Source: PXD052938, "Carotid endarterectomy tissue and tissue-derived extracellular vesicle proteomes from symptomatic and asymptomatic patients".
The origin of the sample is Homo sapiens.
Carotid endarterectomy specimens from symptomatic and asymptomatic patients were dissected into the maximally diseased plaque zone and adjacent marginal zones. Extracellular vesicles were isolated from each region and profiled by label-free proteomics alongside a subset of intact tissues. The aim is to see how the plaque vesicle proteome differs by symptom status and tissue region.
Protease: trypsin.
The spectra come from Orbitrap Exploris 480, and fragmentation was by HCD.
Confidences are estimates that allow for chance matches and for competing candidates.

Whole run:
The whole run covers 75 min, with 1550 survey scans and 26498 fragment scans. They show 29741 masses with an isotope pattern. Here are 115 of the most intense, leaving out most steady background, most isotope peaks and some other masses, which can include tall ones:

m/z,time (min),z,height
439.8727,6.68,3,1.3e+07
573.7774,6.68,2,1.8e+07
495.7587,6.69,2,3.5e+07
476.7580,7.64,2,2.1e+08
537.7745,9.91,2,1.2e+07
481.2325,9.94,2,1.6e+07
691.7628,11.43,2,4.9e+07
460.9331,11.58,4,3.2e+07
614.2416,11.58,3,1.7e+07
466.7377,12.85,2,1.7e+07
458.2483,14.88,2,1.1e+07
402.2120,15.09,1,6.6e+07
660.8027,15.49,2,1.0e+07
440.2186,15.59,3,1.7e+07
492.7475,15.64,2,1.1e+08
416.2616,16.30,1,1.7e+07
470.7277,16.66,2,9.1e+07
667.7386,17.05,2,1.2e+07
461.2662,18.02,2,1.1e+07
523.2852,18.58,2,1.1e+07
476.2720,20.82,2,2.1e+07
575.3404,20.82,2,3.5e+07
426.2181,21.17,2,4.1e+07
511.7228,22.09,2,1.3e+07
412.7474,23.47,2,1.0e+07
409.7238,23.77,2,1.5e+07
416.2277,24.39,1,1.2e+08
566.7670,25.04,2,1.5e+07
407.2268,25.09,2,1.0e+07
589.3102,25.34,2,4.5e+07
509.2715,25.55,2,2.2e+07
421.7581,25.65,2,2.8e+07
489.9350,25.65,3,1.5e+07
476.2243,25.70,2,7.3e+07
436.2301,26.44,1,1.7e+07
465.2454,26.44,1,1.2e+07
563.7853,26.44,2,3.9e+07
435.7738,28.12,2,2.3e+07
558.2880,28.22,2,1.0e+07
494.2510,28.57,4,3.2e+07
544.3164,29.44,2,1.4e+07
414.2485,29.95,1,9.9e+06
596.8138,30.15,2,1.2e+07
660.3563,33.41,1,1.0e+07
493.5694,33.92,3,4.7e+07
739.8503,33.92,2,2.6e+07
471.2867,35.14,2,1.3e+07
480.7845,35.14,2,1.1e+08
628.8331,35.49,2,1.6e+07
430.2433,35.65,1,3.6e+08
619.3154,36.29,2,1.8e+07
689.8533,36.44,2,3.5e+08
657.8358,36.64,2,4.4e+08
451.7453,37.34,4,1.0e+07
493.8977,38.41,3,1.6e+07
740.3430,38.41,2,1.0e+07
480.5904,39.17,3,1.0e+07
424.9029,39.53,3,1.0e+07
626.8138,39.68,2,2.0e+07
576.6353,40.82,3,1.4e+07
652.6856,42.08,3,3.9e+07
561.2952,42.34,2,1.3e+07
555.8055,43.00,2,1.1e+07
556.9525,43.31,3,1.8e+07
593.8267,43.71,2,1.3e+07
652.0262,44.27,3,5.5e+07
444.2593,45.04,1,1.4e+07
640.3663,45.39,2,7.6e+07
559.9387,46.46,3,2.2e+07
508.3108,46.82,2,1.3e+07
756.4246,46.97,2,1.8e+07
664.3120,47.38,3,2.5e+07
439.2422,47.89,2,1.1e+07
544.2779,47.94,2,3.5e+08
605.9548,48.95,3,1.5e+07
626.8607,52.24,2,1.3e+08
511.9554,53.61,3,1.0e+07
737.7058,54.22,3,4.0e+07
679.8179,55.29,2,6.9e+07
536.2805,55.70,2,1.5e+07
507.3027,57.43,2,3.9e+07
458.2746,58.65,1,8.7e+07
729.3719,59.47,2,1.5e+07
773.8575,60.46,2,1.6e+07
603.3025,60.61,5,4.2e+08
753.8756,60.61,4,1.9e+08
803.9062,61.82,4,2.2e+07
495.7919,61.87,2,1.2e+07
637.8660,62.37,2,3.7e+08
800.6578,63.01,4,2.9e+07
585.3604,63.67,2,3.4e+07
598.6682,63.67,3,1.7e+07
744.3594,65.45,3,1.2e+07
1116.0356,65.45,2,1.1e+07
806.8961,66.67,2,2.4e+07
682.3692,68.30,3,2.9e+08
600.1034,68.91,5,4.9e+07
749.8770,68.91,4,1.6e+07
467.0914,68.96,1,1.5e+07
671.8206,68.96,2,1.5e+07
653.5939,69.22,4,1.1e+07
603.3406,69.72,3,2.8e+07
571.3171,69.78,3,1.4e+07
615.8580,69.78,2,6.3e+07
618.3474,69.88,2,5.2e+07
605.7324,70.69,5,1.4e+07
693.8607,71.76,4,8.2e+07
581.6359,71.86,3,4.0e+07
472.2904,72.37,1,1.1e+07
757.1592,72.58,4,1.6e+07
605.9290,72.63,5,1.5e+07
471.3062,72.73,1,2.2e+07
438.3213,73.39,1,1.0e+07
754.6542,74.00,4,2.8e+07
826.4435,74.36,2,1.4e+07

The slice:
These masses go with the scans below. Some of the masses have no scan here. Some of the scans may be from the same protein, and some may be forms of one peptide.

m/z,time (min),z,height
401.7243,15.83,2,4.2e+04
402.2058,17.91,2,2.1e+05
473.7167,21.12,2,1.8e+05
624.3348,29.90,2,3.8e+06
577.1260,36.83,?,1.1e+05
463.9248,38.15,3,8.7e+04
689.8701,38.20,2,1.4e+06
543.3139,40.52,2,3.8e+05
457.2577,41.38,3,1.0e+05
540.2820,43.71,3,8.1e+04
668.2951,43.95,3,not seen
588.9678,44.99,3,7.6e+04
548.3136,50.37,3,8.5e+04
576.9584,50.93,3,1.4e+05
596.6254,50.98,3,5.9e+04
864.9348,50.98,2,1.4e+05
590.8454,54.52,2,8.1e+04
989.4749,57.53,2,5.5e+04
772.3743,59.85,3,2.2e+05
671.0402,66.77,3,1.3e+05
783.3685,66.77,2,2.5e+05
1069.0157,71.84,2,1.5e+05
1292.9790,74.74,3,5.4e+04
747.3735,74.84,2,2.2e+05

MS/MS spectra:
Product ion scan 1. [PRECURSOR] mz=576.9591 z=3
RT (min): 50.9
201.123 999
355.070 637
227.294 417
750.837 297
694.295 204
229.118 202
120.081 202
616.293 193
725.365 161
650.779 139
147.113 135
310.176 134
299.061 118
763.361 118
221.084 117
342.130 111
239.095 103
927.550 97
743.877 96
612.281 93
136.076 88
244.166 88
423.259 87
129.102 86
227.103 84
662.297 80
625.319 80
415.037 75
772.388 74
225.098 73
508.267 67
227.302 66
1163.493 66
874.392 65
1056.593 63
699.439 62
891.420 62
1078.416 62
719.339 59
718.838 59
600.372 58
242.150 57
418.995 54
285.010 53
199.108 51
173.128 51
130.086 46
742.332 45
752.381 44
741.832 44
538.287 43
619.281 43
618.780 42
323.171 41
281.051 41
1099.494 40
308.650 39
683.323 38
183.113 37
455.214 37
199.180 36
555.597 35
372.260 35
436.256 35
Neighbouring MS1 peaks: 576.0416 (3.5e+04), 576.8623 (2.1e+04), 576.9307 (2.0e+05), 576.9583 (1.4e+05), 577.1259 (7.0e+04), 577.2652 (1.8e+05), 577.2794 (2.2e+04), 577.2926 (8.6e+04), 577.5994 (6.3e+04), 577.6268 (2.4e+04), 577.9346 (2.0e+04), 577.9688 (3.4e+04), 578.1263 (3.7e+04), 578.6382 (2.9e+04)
Interpreted peaks:
120.081	imm(F)
129.102	y1-H2O
130.086	y1-NH3
147.113	y1
308.650	y5 2+
323.171	b4-CH4SO
612.281	b6
616.293	y5
725.365	b7
763.361	y6
874.392	y7-NH3
891.420	y7
Peptide candidates: {"AAM(+15.99)PPQIIQFPEDQK": 0.90}
Source protein: Myosin light chain kinase, smooth muscle (MYLK, Q15746)
Probably mixed in: DLISHDEM(+15.99)FSDIYK, charge 3, m/z 576.93; its peaks: b2 229.118, y2 310.176, y3 423.259, y4 538.287, y5 625.319, y6 772.388, y9 1163.493

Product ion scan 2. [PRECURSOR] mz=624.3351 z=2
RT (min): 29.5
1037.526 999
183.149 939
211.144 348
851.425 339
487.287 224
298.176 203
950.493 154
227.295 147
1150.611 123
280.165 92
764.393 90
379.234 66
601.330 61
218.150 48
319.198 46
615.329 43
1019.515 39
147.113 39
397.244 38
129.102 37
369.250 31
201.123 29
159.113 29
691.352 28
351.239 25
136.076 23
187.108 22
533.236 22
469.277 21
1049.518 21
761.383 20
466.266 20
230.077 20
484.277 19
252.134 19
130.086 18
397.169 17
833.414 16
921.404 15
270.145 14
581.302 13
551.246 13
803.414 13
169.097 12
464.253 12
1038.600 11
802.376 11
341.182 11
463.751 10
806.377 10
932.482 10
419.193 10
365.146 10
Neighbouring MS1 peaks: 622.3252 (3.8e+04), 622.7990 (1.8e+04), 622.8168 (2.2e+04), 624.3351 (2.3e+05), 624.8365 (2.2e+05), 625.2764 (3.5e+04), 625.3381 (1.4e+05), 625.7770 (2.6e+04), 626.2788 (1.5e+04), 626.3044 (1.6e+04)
Interpreted peaks:
129.102	y1-H2O
130.086	y1-NH3
136.076	imm(Y)
147.113	y1
159.113	internal-SV-CO
169.097	internal-PA
183.149	a2
187.108	internal-SV
201.123	y2-NH3
211.144	b2
218.150	y2
252.134	internal-PAT-H2O
270.145	internal-PAT
280.165	b3-H2O
298.176	b3
319.198	y3
341.182	internal-PATA
365.146	internal-SYN
369.250	a4
379.234	b4-H2O
397.244	b4
466.266	b5-H2O
469.277	y5-H2O
484.277	b5
487.287	y5
601.330	y6
615.329	p-H2O 2+
761.383	b7
764.393	y7
833.414	y8-H2O
851.425	y8
932.482	y9-H2O
950.493	y9
1019.515	y10-H2O
1037.526	y10
1150.611	y11
Peptide candidates: {"PISVSYNPATAK": 0.99}
Source protein: Carbonic anhydrase 1 (CA1, P00915)

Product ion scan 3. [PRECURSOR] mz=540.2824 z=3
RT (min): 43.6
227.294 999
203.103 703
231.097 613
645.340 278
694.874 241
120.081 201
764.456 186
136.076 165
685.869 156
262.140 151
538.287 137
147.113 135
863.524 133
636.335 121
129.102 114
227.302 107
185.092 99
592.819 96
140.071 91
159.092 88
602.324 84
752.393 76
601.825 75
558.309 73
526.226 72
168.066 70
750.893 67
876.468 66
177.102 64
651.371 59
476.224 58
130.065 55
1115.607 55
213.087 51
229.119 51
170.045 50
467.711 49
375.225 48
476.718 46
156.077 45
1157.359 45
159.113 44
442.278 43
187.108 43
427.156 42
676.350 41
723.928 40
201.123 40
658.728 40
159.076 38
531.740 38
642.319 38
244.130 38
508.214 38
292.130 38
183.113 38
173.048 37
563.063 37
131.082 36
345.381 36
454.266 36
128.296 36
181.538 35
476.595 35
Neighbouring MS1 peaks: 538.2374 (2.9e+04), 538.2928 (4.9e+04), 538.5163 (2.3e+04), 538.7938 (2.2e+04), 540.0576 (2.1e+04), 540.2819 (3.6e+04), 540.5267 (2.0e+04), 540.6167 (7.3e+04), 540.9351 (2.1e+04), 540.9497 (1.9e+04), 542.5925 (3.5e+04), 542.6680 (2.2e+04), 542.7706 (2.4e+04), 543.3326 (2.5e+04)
Interpreted peaks:
129.102	y1-H2O
136.076	imm(Y)
147.113	y1
159.113	internal-VS-CO
187.108	internal-VS
201.123	internal-EV-CO
203.103	a2
213.087	b2-H2O
229.119	internal-EV
231.097	b2
244.130	y2-H2O
262.140	y2
375.225	y3
427.156	internal-SSN(+0.98)H
476.224	b9-NH3 2+
538.287	y4
558.309	y9 2+
592.819	y10-H2O 2+
601.825	y10 2+
602.324	y10 2+ iso1
636.335	y11-H2O 2+
645.340	y11 2+
651.371	y5
685.869	y12-H2O 2+
694.874	y12 2+
764.456	y6
863.524	y7
1115.607	y9
Peptide candidates: {"TEVSSN(+0.98)HVLIYLDK": 0.98}
Source protein: Alpha-2-macroglobulin (A2M, P01023)

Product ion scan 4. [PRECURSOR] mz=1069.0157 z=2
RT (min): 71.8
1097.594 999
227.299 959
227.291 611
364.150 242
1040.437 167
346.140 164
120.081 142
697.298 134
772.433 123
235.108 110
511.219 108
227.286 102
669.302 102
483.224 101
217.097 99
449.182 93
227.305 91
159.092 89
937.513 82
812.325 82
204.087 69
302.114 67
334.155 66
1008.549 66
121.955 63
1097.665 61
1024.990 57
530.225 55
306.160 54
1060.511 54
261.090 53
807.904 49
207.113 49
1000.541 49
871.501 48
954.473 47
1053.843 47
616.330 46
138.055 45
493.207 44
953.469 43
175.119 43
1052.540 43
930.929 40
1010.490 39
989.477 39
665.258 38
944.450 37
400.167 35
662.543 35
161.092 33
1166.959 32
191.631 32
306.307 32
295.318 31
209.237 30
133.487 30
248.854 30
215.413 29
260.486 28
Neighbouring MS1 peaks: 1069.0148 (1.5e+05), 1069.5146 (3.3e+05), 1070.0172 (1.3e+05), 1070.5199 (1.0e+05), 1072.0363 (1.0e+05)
Interpreted peaks:
120.081	imm(F)
159.092	imm(W)
161.092	y2
207.113	a2
217.097	b2-H2O
235.108	b2
302.114	internal-WD
306.160	internal-FW-CO
334.155	internal-FW
346.140	b3-H2O
364.150	b3
449.182	internal-FWD
483.224	a4
493.207	b4-H2O
511.219	b4
530.225	internal-WDLD
616.330	y7
669.302	a5
697.298	b5
772.433	y8
812.325	b6
871.501	y9
930.929	b16-NH3 2+
1000.541	y10
1040.437	b8
1060.511	p-NH3 2+
1097.594	y11
Peptide candidates: {"FSEFWDLDPEVRPTSAVAA": 0.99}
Source protein: Apolipoprotein C-III (APOC3, P02656)

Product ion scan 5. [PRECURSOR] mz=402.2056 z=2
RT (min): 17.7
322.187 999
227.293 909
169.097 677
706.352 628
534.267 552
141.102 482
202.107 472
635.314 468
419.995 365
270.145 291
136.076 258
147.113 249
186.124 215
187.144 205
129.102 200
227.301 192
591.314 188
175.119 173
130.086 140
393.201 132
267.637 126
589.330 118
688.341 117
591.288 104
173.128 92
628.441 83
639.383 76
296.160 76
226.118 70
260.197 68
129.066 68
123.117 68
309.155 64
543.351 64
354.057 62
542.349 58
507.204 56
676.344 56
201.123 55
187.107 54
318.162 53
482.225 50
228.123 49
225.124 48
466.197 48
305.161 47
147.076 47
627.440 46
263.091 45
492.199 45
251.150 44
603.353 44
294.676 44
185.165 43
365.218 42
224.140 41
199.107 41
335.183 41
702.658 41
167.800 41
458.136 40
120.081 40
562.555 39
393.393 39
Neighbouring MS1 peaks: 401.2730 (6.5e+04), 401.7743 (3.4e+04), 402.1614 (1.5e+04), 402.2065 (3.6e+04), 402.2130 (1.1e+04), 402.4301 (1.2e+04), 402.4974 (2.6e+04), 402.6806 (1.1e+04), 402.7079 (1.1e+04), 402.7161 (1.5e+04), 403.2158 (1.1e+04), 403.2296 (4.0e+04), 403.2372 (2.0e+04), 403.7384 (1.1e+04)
Interpreted peaks:
120.081	imm(F)
141.102	a2
169.097	b2
175.119	y1
199.107	internal-TP
267.637	y4 2+
270.145	b3
305.161	y2-NH3
309.155	y5-H2O 2+
318.162	y5 2+
322.187	y2
393.201	p-H2O 2+
482.225	b5
534.267	y4
635.314	y5
688.341	y6-H2O
706.352	y6
Peptide candidates: {"PATPDFR": 0.95}
Source protein: Myosin light chain kinase, smooth muscle (MYLK, Q15746)

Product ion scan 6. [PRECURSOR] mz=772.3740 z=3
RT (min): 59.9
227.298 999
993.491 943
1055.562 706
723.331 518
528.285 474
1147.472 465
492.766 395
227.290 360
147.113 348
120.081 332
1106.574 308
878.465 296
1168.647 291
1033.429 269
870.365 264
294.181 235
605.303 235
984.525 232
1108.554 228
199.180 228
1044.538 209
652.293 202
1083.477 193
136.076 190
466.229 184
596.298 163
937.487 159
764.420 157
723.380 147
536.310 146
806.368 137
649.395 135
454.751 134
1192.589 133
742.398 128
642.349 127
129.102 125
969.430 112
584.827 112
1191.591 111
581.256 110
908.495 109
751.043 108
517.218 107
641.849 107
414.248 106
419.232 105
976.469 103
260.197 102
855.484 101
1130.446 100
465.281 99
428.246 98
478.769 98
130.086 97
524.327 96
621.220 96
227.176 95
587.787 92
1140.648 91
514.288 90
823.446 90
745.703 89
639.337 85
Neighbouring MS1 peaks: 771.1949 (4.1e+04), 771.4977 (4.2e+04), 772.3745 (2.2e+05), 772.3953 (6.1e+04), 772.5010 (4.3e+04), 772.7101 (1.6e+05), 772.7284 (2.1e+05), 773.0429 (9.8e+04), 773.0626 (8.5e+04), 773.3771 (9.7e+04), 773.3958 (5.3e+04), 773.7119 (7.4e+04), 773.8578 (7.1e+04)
Interpreted peaks:
120.081	imm(F)
129.102	y1-H2O
130.086	y1-NH3
136.076	imm(Y)
147.113	y1
294.181	y2
428.246	b7 2+
466.229	y4
492.766	b8 2+
517.218	y9 2+
528.285	b9 2+
581.256	y5
584.827	b10 2+
641.849	b11 2+
642.349	b11 2+ iso1
652.293	y6
723.331	y7
723.380	b12 2+
742.398	b6
751.043	p-CH4SO 3+
806.368	y8-CH4SO
855.484	b7
870.365	y8
969.430	y9-CH4SO
984.525	b8
1033.429	y9
1055.562	b9
1083.477	y10-CH4SO
1130.446	y10-NH3
1140.648	a10
1147.472	y10
1168.647	b10
Peptide candidates: {"FPNRLNLEAINYM(+15.99)AADGDFK": 0.99}
Source protein: Galectin-1 (LGALS1, P09382)

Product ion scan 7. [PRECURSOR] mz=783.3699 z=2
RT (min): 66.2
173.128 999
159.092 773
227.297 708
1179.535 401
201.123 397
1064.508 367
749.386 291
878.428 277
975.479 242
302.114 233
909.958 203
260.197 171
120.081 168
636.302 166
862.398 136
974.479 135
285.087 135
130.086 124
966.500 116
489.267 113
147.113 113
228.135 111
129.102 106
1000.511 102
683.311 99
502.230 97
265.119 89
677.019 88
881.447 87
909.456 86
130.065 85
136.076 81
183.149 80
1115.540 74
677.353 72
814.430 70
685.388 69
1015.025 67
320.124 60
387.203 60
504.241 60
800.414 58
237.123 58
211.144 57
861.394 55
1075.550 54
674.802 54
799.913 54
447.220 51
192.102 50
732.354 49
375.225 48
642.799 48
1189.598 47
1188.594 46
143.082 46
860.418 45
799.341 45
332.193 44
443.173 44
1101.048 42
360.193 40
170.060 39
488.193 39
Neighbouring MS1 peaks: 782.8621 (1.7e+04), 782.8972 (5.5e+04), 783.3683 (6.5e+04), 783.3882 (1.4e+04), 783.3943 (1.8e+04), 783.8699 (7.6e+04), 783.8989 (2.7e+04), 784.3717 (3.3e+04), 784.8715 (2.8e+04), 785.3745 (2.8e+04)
Interpreted peaks:
129.102	y1-H2O
130.086	y1-NH3
147.113	y1
159.092	imm(W)
173.128	a2
201.123	b2
260.197	y2
302.114	internal-WD
375.225	y3
387.203	b3
488.193	internal-WDW
489.267	y4
502.230	b4
636.302	y5
674.802	y10-NH3 2+
683.311	y10 2+
685.388	y6-CH4SO
732.354	y6-NH3
749.386	y6
799.341	b6-H2O
814.430	y7-CH4SO
860.418	y7-H2O
878.428	y7
1000.511	y8-CH4SO
1064.508	y8
1115.540	y9-CH4SO
1179.535	y9
Peptide candidates: {"TVWDWELM(+15.99)NDIK": 0.99}
Source protein: Endoplasmin (HSP90B1, P14625)

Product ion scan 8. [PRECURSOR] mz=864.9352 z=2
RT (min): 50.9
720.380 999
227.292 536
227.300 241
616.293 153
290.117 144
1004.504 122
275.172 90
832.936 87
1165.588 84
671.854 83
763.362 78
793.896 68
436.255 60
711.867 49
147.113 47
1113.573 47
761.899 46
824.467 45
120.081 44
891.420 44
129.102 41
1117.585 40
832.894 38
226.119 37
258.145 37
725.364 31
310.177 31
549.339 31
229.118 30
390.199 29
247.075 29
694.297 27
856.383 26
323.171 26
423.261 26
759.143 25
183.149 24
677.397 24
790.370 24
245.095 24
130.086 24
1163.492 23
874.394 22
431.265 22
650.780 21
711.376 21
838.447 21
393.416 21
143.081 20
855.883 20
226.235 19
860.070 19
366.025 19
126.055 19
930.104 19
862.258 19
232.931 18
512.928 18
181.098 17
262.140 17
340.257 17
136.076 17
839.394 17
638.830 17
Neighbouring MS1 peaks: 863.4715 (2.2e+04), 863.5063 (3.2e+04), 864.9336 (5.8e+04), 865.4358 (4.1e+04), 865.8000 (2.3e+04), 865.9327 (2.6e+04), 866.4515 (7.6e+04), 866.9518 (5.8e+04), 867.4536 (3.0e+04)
The same neutral mass as scan 1, in a different charge state and at about the same time. Shared peaks include scan 1's b7, y1, y5, y6 and y7.
Interpreted peaks:
120.081	imm(F)
129.102	y1-H2O
130.086	y1-NH3
143.081	b2
147.113	y1
226.119	b3-CH4SO
245.095	internal-M(+15.99)P
258.145	y2-NH3
275.172	y2
290.117	b3
323.171	b4-CH4SO
390.199	y3
436.255	internal-PPQI
549.339	internal-PPQII
616.293	y5
671.854	y11 2+
677.397	internal-PPQIIQ
711.376	y12-H2O 2+
711.867	y12-NH3 2+
720.380	y12 2+
725.364	b7
761.899	y13-CH4SO 2+
763.362	y6
793.896	y13 2+
832.936	p-CH4SO 2+
838.447	b8
874.394	y7-NH3
891.420	y7
1004.504	y8
1113.573	b10
1117.585	y9
Peptide candidates: {"AAM(+15.99)PPQIIQFPEDQK": 0.99}
Source protein: Myosin light chain kinase, smooth muscle (MYLK, Q15746)

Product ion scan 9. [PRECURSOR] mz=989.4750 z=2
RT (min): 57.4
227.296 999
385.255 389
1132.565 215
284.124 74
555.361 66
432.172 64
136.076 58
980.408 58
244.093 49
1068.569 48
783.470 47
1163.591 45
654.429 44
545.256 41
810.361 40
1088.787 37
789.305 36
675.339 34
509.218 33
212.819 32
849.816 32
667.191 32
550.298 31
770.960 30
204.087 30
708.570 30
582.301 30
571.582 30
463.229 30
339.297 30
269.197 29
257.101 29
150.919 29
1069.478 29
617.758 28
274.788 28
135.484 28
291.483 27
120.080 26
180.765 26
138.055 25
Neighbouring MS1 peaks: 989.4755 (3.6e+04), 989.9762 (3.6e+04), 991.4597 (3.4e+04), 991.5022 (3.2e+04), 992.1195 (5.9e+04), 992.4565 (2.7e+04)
Interpreted peaks:
385.255	y3
432.172	b4
545.256	b5
555.361	y5
654.429	y6
783.470	y7
1068.569	y10-CH4SO
1132.565	y10
Peptide candidates: {"STQDLSDVSM(+15.99)DEVGIPLR": 0.90}
Source protein: Sorbin and SH3 domain-containing protein 1 (SORBS1, Q9BX66)

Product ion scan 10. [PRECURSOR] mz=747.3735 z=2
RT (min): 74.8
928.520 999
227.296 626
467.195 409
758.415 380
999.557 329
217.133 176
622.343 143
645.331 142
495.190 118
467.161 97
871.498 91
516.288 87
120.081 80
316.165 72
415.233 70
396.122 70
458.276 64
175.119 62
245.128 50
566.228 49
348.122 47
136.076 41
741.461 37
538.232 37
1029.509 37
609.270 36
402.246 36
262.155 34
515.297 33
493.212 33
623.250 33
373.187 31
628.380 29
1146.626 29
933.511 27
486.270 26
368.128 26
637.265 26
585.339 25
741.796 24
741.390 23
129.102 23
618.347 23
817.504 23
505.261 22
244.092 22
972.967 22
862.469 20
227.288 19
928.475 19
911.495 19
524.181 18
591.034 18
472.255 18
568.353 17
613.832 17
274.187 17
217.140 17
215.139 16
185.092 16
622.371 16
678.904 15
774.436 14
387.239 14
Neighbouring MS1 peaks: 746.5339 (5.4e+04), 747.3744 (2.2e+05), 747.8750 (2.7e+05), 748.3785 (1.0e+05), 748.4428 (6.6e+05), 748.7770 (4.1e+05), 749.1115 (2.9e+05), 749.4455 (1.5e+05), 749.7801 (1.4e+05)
Interpreted peaks:
120.081	imm(F)
175.119	y1
217.133	internal-PF-CO
244.092	internal-EN
245.128	internal-PF
274.187	y2
316.165	internal-PFA
348.122	b3
373.187	internal-PFAG
396.122	internal-C(+47.98)PF
402.246	y4
467.161	internal-C(+47.98)PFA
467.195	a4
486.270	internal-PFAGI
495.190	b4
516.288	y5
538.232	a5
566.228	b5
613.832	y12-NH3 2+
622.343	y12 2+
623.250	b6
645.331	y6
741.390	y7-NH3
758.415	y7
871.498	y8
911.495	y9-NH3
928.520	y9
999.557	y10
1146.626	y11
Peptide candidates: {"VC(+47.98)PFAGILENGAVR": 0.90}
Source protein: Beta-2-glycoprotein 1 (APOH, P02749)

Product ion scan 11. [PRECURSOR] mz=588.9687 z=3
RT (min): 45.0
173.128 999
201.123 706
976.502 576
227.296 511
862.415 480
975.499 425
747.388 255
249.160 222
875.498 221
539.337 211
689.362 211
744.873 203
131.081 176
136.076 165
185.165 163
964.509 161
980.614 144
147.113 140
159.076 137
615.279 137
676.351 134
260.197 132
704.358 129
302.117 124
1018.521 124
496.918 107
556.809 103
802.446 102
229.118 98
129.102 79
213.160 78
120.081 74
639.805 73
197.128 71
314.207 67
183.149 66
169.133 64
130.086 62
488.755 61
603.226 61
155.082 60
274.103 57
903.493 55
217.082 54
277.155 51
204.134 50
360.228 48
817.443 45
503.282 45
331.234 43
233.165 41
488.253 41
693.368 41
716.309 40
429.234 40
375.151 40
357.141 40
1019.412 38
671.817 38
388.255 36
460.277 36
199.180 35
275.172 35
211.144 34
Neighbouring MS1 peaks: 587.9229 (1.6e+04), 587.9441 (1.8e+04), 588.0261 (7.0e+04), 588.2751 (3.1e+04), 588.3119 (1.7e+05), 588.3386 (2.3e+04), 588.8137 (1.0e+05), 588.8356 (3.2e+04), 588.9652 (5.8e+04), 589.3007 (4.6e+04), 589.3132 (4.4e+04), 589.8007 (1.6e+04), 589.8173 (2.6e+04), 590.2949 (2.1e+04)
Interpreted peaks:
129.102	y1-H2O
130.086	y1-NH3
136.076	imm(Y)
147.113	y1
249.160	a2
260.197	y2
277.155	b2
496.918	y14 3+
639.805	y12 2+
744.873	y14 2+
Peptide candidates: {"LYPIANGNNQSPVDIK and a sodium ion in place of a proton (+21.982 Da), position not fixed by the fragments": 0.40}
Source protein: Carbonic anhydrase 1 (CA1, P00915), if the peptide is right

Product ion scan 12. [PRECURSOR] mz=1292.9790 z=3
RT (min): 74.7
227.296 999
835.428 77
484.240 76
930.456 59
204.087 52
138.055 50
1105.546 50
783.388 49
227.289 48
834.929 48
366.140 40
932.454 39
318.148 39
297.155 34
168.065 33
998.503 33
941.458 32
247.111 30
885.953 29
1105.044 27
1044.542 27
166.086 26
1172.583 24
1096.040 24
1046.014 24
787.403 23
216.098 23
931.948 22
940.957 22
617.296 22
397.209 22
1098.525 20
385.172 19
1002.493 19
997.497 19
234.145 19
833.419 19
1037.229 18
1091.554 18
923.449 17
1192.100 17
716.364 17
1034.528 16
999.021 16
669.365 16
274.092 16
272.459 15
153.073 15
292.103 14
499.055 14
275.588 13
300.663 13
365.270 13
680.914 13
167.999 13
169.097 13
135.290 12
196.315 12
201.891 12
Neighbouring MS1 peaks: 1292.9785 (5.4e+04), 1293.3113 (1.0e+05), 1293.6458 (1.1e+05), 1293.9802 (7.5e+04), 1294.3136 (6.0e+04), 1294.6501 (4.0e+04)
Interpreted peaks:
234.145	y2
247.111	b2
297.155	internal-PAQ
318.148	b3
385.172	internal-PASE
397.209	y3
484.240	y4
716.364	b7
783.388	y7
787.403	b8
834.929	y15 2+
835.428	y15 2+ iso1
930.456	y8
931.948	b19-H2O 2+
932.454	b19-H2O 2+ iso1
940.957	b19 2+
941.458	b19 2+ iso1
997.497	b20 2+
999.021	y18 2+
1034.528	b11-CH4SO
1046.014	b21-NH3 2+
1096.040	b22-H2O 2+
1098.525	b11
1105.044	b22 2+
1105.546	b22 2+ iso1
1172.583	y10
Peptide candidates: {"VM(+15.99)AVDALASSHPLSTPASEINTPAQISELFDAISYSK": 0.90}
Source protein: Aminopeptidase N (ANPEP, P15144)

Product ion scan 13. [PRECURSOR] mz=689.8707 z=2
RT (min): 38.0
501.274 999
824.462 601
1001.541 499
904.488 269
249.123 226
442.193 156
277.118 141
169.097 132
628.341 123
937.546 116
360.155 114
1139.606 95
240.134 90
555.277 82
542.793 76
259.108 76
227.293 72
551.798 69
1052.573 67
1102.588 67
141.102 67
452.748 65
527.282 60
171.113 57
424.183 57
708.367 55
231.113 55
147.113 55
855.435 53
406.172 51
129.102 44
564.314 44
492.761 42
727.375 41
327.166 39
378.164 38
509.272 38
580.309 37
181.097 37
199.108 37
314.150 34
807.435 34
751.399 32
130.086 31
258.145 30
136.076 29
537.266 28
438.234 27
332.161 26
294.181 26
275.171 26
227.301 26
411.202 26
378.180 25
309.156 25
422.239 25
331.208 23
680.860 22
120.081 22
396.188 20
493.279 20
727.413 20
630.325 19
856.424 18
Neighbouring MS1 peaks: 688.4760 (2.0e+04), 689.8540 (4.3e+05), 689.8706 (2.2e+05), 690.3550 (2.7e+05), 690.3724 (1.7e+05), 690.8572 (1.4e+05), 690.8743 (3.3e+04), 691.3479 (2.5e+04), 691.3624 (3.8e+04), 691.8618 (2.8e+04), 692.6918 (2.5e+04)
Interpreted peaks:
141.102	a2
169.097	b2
240.134	b3
294.181	internal-PVP
309.156	b4-H2O
327.166	b4
331.208	y3
424.183	b5-H2O
442.193	b5
527.282	a6
537.266	b6-H2O
555.277	b6
628.341	y6
680.860	p-H2O 2+
727.413	y7
751.399	b8
807.435	y8-NH3
824.462	y8
937.546	y9
1052.573	y10
1139.606	y11
Peptide candidates: {"PAASDLPVPAEGVR": 0.99}
Source protein: Caldesmon (CALD1, Q05682)

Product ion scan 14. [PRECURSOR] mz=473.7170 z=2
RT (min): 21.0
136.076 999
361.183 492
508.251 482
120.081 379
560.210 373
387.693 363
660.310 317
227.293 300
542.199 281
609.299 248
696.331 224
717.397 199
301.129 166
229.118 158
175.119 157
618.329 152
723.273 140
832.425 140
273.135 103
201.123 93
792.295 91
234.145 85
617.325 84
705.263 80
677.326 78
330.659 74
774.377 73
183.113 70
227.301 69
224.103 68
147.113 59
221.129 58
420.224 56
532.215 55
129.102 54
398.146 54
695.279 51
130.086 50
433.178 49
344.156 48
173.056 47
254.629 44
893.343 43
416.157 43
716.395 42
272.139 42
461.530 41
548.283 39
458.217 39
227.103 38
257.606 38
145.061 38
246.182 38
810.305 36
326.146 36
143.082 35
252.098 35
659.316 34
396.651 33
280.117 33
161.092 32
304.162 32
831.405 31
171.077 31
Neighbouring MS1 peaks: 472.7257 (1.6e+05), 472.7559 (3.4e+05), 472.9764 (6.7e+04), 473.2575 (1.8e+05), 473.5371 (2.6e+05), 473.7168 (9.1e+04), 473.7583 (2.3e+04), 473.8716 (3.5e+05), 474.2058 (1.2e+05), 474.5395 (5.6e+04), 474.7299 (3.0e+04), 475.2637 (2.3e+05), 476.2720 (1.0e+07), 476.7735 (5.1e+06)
Interpreted peaks:
120.081	imm(F)
136.076	imm(Y)
175.119	y1
254.629	y4 2+
304.162	y2
344.156	y3-NH3
361.183	y3
508.251	y4
609.299	y5
696.331	y6
Peptide candidates: {"SYSTFGER": 0.99}
Source protein: Alpha-2-macroglobulin (A2M, P01023) (or a close relative)

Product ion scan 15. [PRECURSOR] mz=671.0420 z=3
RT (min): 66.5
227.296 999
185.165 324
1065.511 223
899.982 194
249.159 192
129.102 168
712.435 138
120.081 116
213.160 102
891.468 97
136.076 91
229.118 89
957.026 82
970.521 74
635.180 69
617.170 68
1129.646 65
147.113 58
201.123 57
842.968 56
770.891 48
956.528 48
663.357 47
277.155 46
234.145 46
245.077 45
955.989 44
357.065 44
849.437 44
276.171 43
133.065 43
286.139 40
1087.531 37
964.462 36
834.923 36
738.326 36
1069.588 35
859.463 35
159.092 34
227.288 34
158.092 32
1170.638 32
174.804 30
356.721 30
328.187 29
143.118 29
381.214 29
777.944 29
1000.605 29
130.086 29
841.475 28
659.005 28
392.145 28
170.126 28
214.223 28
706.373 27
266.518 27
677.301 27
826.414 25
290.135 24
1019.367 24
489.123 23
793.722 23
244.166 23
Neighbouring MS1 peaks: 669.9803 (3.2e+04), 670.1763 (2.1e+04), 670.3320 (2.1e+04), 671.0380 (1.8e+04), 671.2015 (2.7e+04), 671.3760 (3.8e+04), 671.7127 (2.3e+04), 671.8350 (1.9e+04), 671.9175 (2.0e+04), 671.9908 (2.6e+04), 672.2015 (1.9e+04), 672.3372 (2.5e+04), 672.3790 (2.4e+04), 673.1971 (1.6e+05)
Interpreted peaks:
129.102	y1-H2O
130.086	y1-NH3
136.076	imm(Y)
147.113	y1
185.165	a2
213.160	b2
328.187	b3
356.721	y6 2+
712.435	y6
841.475	y7
891.468	y16-NH3 2+
899.982	y16 2+
1069.588	y9
1170.638	b11
Peptide candidates: {"IVDPLYGIAEVEIPNIQK": 0.80}
Source protein: Rho GTPase-activating protein 17 (ARHGAP17, Q68EM7), if the peptide is right

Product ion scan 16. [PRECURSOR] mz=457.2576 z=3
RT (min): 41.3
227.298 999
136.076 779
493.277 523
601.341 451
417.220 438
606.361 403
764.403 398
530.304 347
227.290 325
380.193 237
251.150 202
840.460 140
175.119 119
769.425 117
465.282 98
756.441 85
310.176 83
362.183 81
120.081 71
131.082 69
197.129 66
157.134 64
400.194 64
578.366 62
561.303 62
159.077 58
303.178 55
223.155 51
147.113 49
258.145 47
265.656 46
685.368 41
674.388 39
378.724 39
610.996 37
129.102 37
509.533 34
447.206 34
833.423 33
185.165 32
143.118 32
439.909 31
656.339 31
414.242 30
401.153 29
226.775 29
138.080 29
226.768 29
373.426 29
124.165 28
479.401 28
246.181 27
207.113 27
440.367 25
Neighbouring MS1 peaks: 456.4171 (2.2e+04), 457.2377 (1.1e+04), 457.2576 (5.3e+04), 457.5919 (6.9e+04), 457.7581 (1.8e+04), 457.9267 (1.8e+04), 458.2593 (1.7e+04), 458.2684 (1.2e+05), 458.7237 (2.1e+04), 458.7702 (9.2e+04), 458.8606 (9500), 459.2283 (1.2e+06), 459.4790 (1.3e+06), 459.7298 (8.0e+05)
Interpreted peaks:
136.076	imm(Y)
175.119	y1
223.155	a2
251.150	b2
265.656	y4 2+
303.178	y2
362.183	b3-H2O
380.193	b3
400.194	y3-NH3
417.220	y3
465.282	a4
493.277	b4
530.304	y4
578.366	a5
601.341	y5
606.361	b5
764.403	y6
769.425	b6
840.460	b7
Peptide candidates: {"HLEIIYAINQR": 0.99}
Source protein: Glycogen phosphorylase, brain form (PYGB, P11216)

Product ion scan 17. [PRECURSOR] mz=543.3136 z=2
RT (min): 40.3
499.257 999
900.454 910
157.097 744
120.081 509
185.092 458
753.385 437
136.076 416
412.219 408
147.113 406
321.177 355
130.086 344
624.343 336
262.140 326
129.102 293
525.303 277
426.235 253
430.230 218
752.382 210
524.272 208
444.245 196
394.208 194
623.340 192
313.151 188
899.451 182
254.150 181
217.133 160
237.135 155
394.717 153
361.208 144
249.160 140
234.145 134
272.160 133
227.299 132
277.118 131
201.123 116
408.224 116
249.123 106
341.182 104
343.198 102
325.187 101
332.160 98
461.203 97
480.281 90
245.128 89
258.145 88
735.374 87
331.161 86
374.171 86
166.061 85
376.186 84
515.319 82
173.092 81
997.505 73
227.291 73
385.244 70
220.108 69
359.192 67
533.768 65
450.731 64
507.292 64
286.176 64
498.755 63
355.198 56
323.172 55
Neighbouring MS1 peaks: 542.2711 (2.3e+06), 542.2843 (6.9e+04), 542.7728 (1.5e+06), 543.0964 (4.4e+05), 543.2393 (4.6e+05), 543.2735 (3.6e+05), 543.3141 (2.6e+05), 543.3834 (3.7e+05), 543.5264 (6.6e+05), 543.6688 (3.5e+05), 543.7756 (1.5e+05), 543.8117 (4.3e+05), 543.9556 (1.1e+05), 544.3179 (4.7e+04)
Interpreted peaks:
129.102	y1-H2O
130.086	y1-NH3
147.113	y1
234.145	y2
258.145	b2
321.177	y3
355.198	b3
Peptide candidates: {"KEPVPTISSK": 0.50, "GVPGSRRTQK": 0.05}
The evidence is split between these peptides.
Source protein: Teashirt homolog 2 (TSHZ2, Q9NRE2), if the peptide is right

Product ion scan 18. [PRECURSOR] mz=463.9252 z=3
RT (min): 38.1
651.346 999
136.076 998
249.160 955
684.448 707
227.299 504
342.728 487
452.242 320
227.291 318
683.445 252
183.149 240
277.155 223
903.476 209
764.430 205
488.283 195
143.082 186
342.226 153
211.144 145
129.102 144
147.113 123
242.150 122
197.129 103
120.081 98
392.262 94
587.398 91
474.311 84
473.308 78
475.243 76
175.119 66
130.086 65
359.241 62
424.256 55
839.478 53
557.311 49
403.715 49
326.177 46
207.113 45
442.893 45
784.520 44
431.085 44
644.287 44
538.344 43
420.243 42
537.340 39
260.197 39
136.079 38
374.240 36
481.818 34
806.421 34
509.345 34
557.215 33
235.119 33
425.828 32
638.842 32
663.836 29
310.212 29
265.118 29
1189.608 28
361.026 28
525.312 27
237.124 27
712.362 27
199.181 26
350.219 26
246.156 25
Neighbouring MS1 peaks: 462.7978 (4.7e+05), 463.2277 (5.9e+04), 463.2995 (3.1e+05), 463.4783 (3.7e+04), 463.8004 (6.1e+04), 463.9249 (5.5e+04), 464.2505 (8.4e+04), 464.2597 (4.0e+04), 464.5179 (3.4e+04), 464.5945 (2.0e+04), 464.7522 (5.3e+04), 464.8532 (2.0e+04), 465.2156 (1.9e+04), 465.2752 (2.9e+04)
Interpreted peaks:
129.102	y1-H2O
130.086	y1-NH3
136.076	imm(Y)
147.113	y1
249.160	a2
260.197	y2
277.155	b2
403.715	y6 2+
420.243	y7-CH4SO 2+
452.242	y7 2+
525.312	y9-CH4SO 2+
557.311	y9 2+
638.842	y10 2+
644.287	internal-PHM(+15.99)YV
806.421	y6
839.478	y7-CH4SO
903.476	y7
Peptide candidates: {"IYPLPHM(+15.99)YVIK": 0.99}
Source protein: Succinate dehydrogenase [ubiquinone] iron-sulfur subunit, mitochondrial (SDHB, P21912)
Probably mixed in: YLYEIAR, charge 2, m/z 464.25; its peaks: y1 175.119, y2 246.156, y3 359.241, y4 488.283, y5 651.346, y6 764.430

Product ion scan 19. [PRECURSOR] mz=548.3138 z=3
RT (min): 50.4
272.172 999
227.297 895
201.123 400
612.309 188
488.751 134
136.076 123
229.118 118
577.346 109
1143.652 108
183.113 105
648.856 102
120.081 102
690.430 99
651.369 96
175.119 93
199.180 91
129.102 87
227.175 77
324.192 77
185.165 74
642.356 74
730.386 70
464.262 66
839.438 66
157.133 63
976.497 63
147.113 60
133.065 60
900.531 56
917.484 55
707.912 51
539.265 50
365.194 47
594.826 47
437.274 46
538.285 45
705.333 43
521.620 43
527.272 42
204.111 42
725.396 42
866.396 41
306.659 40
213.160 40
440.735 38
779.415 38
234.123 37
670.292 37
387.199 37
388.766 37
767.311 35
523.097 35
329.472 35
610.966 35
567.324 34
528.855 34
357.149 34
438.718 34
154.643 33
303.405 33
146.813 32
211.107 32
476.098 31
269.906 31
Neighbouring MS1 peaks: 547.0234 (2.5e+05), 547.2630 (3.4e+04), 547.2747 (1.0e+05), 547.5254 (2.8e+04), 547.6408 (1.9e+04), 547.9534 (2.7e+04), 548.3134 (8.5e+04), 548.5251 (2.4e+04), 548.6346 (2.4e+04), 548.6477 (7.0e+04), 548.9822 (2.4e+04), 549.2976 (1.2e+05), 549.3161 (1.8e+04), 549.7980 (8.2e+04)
Interpreted peaks:
175.119	y1
185.165	internal-VL-CO
199.180	internal-LL-CO
201.123	a2
211.107	b2-H2O
213.160	internal-VL
227.175	internal-LL
229.118	b2
272.172	y2
306.659	y5 2+
324.192	b3-H2O
365.194	internal-HNL
387.199	y3
437.274	b4-H2O
464.262	internal-LVHN
488.751	y8 2+
538.285	y9 2+
594.826	y10 2+
612.309	y5
651.369	y11 2+
707.912	y12 2+
725.396	y6
839.438	y7
900.531	b8-H2O
976.497	y8
Peptide candidates: {"EVLLLVHNLPQDPR": 0.99}
Source protein: Cell adhesion molecule CEACAM8 (CEACAM8, P31997)

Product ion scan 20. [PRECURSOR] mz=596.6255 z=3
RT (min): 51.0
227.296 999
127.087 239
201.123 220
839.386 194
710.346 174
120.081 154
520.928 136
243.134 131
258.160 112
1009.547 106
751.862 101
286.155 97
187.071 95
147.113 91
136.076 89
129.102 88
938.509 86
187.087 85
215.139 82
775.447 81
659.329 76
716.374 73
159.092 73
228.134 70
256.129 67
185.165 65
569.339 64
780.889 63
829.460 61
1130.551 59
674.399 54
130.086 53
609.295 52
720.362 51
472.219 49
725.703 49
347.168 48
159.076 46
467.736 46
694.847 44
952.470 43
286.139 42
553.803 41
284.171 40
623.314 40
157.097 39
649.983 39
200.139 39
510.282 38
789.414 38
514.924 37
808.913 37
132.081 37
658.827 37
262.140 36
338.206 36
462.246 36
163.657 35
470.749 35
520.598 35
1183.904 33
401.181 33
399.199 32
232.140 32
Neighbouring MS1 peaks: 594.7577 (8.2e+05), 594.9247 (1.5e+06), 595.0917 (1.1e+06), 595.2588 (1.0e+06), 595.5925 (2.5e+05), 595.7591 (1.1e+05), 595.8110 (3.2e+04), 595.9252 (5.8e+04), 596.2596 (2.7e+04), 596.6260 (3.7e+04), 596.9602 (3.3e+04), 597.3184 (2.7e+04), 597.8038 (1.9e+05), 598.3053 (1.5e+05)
Interpreted peaks:
129.102	y1-H2O
130.086	y1-NH3
147.113	y1
159.092	imm(W)
258.160	a2
284.171	y2
286.155	b2
401.181	b3
470.749	y8-H2O 2+
472.219	b4
569.339	y5
609.295	y11 2+
658.827	y12 2+
716.374	y6
751.862	y14 2+
829.460	y7
1130.551	y10
Peptide candidates: {"VWDAVSGDELM(+15.99)TLAHK": 0.99}
Source protein: Serine-threonine kinase receptor-associated protein (STRAP, Q9Y3F4)
Probably mixed in: SPAYTLVWTR, charge 2, m/z 597.32; its peaks: b3 256.129, y3 462.246, y5 674.399, y6 775.447, y7 938.509, y8 1009.547

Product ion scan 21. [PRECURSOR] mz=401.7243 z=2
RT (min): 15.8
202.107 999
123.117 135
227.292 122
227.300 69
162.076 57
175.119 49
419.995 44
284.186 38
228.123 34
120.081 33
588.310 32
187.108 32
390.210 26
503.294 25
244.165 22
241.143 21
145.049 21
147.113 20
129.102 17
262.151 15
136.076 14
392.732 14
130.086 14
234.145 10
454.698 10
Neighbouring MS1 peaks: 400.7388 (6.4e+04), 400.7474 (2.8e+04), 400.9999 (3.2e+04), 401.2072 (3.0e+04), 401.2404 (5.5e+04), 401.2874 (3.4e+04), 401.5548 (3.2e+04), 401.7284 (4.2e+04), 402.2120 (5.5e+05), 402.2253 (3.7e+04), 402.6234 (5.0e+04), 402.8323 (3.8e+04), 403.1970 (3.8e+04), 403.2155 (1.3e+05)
Interpreted peaks:
175.119	y1
262.151	y2
390.210	y3
503.294	y4
Peptide candidates: {"EGILQSR": 0.70}
Source protein: Alpha-parvin (PARVA, Q9NVD7), if the peptide is right

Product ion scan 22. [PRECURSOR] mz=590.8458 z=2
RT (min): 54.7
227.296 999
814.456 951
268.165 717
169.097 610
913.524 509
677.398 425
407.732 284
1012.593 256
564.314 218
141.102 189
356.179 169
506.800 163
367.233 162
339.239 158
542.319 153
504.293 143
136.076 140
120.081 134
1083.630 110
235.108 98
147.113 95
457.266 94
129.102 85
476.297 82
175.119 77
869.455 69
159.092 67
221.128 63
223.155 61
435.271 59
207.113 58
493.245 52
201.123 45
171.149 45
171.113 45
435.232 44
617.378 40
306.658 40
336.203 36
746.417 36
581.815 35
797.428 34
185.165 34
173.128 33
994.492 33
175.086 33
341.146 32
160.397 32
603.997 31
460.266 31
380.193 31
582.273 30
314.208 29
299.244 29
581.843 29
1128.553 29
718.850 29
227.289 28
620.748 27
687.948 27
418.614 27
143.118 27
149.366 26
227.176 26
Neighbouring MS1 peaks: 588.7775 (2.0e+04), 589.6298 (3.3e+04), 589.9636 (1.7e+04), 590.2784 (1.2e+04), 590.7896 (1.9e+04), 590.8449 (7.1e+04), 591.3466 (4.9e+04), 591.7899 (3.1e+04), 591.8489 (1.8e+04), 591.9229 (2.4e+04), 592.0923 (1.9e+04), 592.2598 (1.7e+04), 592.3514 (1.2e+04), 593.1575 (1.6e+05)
Interpreted peaks:
120.081	imm(F)
141.102	a2
143.118	internal-AV-CO
169.097	b2
171.113	internal-AV
175.119	y1
268.165	b3
336.203	internal-VVH
339.239	a4
367.233	b4
380.193	internal-HIE
407.732	y6 2+
435.271	y3
457.266	y7 2+
476.297	a5
504.293	b5
506.800	y8 2+
542.319	y9 2+
564.314	y4
581.843	p-H2O 2+
617.378	b6
677.398	y5
746.417	b7
797.428	y6-NH3
814.456	y6
913.524	y7
1012.593	y8
1083.630	y9
Peptide candidates: {"PAVVHIELFR": 0.99}
Source protein: Serine protease HTRA1 (HTRA1, Q92743)

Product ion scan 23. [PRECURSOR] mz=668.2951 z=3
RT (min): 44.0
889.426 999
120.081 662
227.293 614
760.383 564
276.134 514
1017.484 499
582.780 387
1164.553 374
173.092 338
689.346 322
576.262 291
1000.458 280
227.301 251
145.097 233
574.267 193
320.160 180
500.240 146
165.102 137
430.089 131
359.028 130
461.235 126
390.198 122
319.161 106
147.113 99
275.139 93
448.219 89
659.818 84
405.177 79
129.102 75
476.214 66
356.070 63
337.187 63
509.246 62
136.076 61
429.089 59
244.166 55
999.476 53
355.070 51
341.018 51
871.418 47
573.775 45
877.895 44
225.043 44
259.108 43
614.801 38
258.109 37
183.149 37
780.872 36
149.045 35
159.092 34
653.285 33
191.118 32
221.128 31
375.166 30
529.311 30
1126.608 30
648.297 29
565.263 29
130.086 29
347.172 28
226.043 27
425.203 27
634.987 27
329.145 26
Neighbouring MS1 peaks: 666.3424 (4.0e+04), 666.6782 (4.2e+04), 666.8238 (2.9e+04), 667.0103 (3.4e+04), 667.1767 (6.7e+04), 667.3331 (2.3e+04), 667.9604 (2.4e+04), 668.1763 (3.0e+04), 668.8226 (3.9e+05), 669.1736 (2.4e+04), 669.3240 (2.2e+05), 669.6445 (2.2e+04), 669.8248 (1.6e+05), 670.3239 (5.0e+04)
Interpreted peaks: no assignments
Peptide candidates: no peptide assigned
A peptide near this m/z would explain some peaks: TAFQEALDAAGDK, charge 2, m/z 668.82; its peaks: y1 147.113, b2 173.092, y3 319.161, b3 320.160, y4 390.198, b4 448.219, y5 461.235, y6 576.262, b6 648.297, y7 689.346, y8 760.383, y9 889.426, y10 1017.484, y11 1164.553

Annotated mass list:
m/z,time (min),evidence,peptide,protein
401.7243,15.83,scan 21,EGILQSR (uncertain),"PARVA, if the peptide is right"
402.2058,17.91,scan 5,PATPDFR,MYLK
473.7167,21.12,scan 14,SYSTFGER,A2M (or a close relative)
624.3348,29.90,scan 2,PISVSYNPATAK,CA1
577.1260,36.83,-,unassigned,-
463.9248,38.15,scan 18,IYPLPHM(+15.99)YVIK,SDHB
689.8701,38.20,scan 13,PAASDLPVPAEGVR,CALD1
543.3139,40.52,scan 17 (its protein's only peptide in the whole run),KEPVPTISSK (only a guess),"TSHZ2, if the peptide is right (rests on one peptide)"
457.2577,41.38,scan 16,HLEIIYAINQR,PYGB
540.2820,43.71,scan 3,TEVSSN(+0.98)HVLIYLDK,A2M
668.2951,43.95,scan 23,unassigned,-
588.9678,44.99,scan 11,"LYPIANGNNQSPVDIK plus a sodium ion in place of a proton (+21.982 Da), site not determined (only a guess)","CA1, if the peptide is right"
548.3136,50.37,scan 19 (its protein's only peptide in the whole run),EVLLLVHNLPQDPR,CEACAM8 (rests on one peptide)
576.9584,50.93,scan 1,AAM(+15.99)PPQIIQFPEDQK,MYLK
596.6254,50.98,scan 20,VWDAVSGDELM(+15.99)TLAHK,STRAP
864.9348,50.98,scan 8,AAM(+15.99)PPQIIQFPEDQK,MYLK
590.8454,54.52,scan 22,PAVVHIELFR,HTRA1
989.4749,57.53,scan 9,STQDLSDVSM(+15.99)DEVGIPLR,SORBS1
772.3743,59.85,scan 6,FPNRLNLEAINYM(+15.99)AADGDFK,LGALS1
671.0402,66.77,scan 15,IVDPLYGIAEVEIPNIQK (uncertain),"ARHGAP17, if the peptide is right"
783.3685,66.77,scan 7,TVWDWELM(+15.99)NDIK,HSP90B1
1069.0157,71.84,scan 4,FSEFWDLDPEVRPTSAVAA,APOC3
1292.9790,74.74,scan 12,VM(+15.99)AVDALASSHPLSTPASEINTPAQISELFDAISYSK,ANPEP
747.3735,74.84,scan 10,VC(+47.98)PFAGILENGAVR,APOH

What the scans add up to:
- Scans 1, 5 and 8: 2 peptides of Myosin light chain kinase, smooth muscle (MYLK, Q15746). These scans cover residues 976-982 and 1234-1248 of its 1914 residues.
- Scans 3 and 14: 2 peptides of Alpha-2-macroglobulin (A2M, P01023). These scans cover residues 1024-1031 and 1408-1421 of its 1474 residues. 1 of the peptides could also come from a close relative.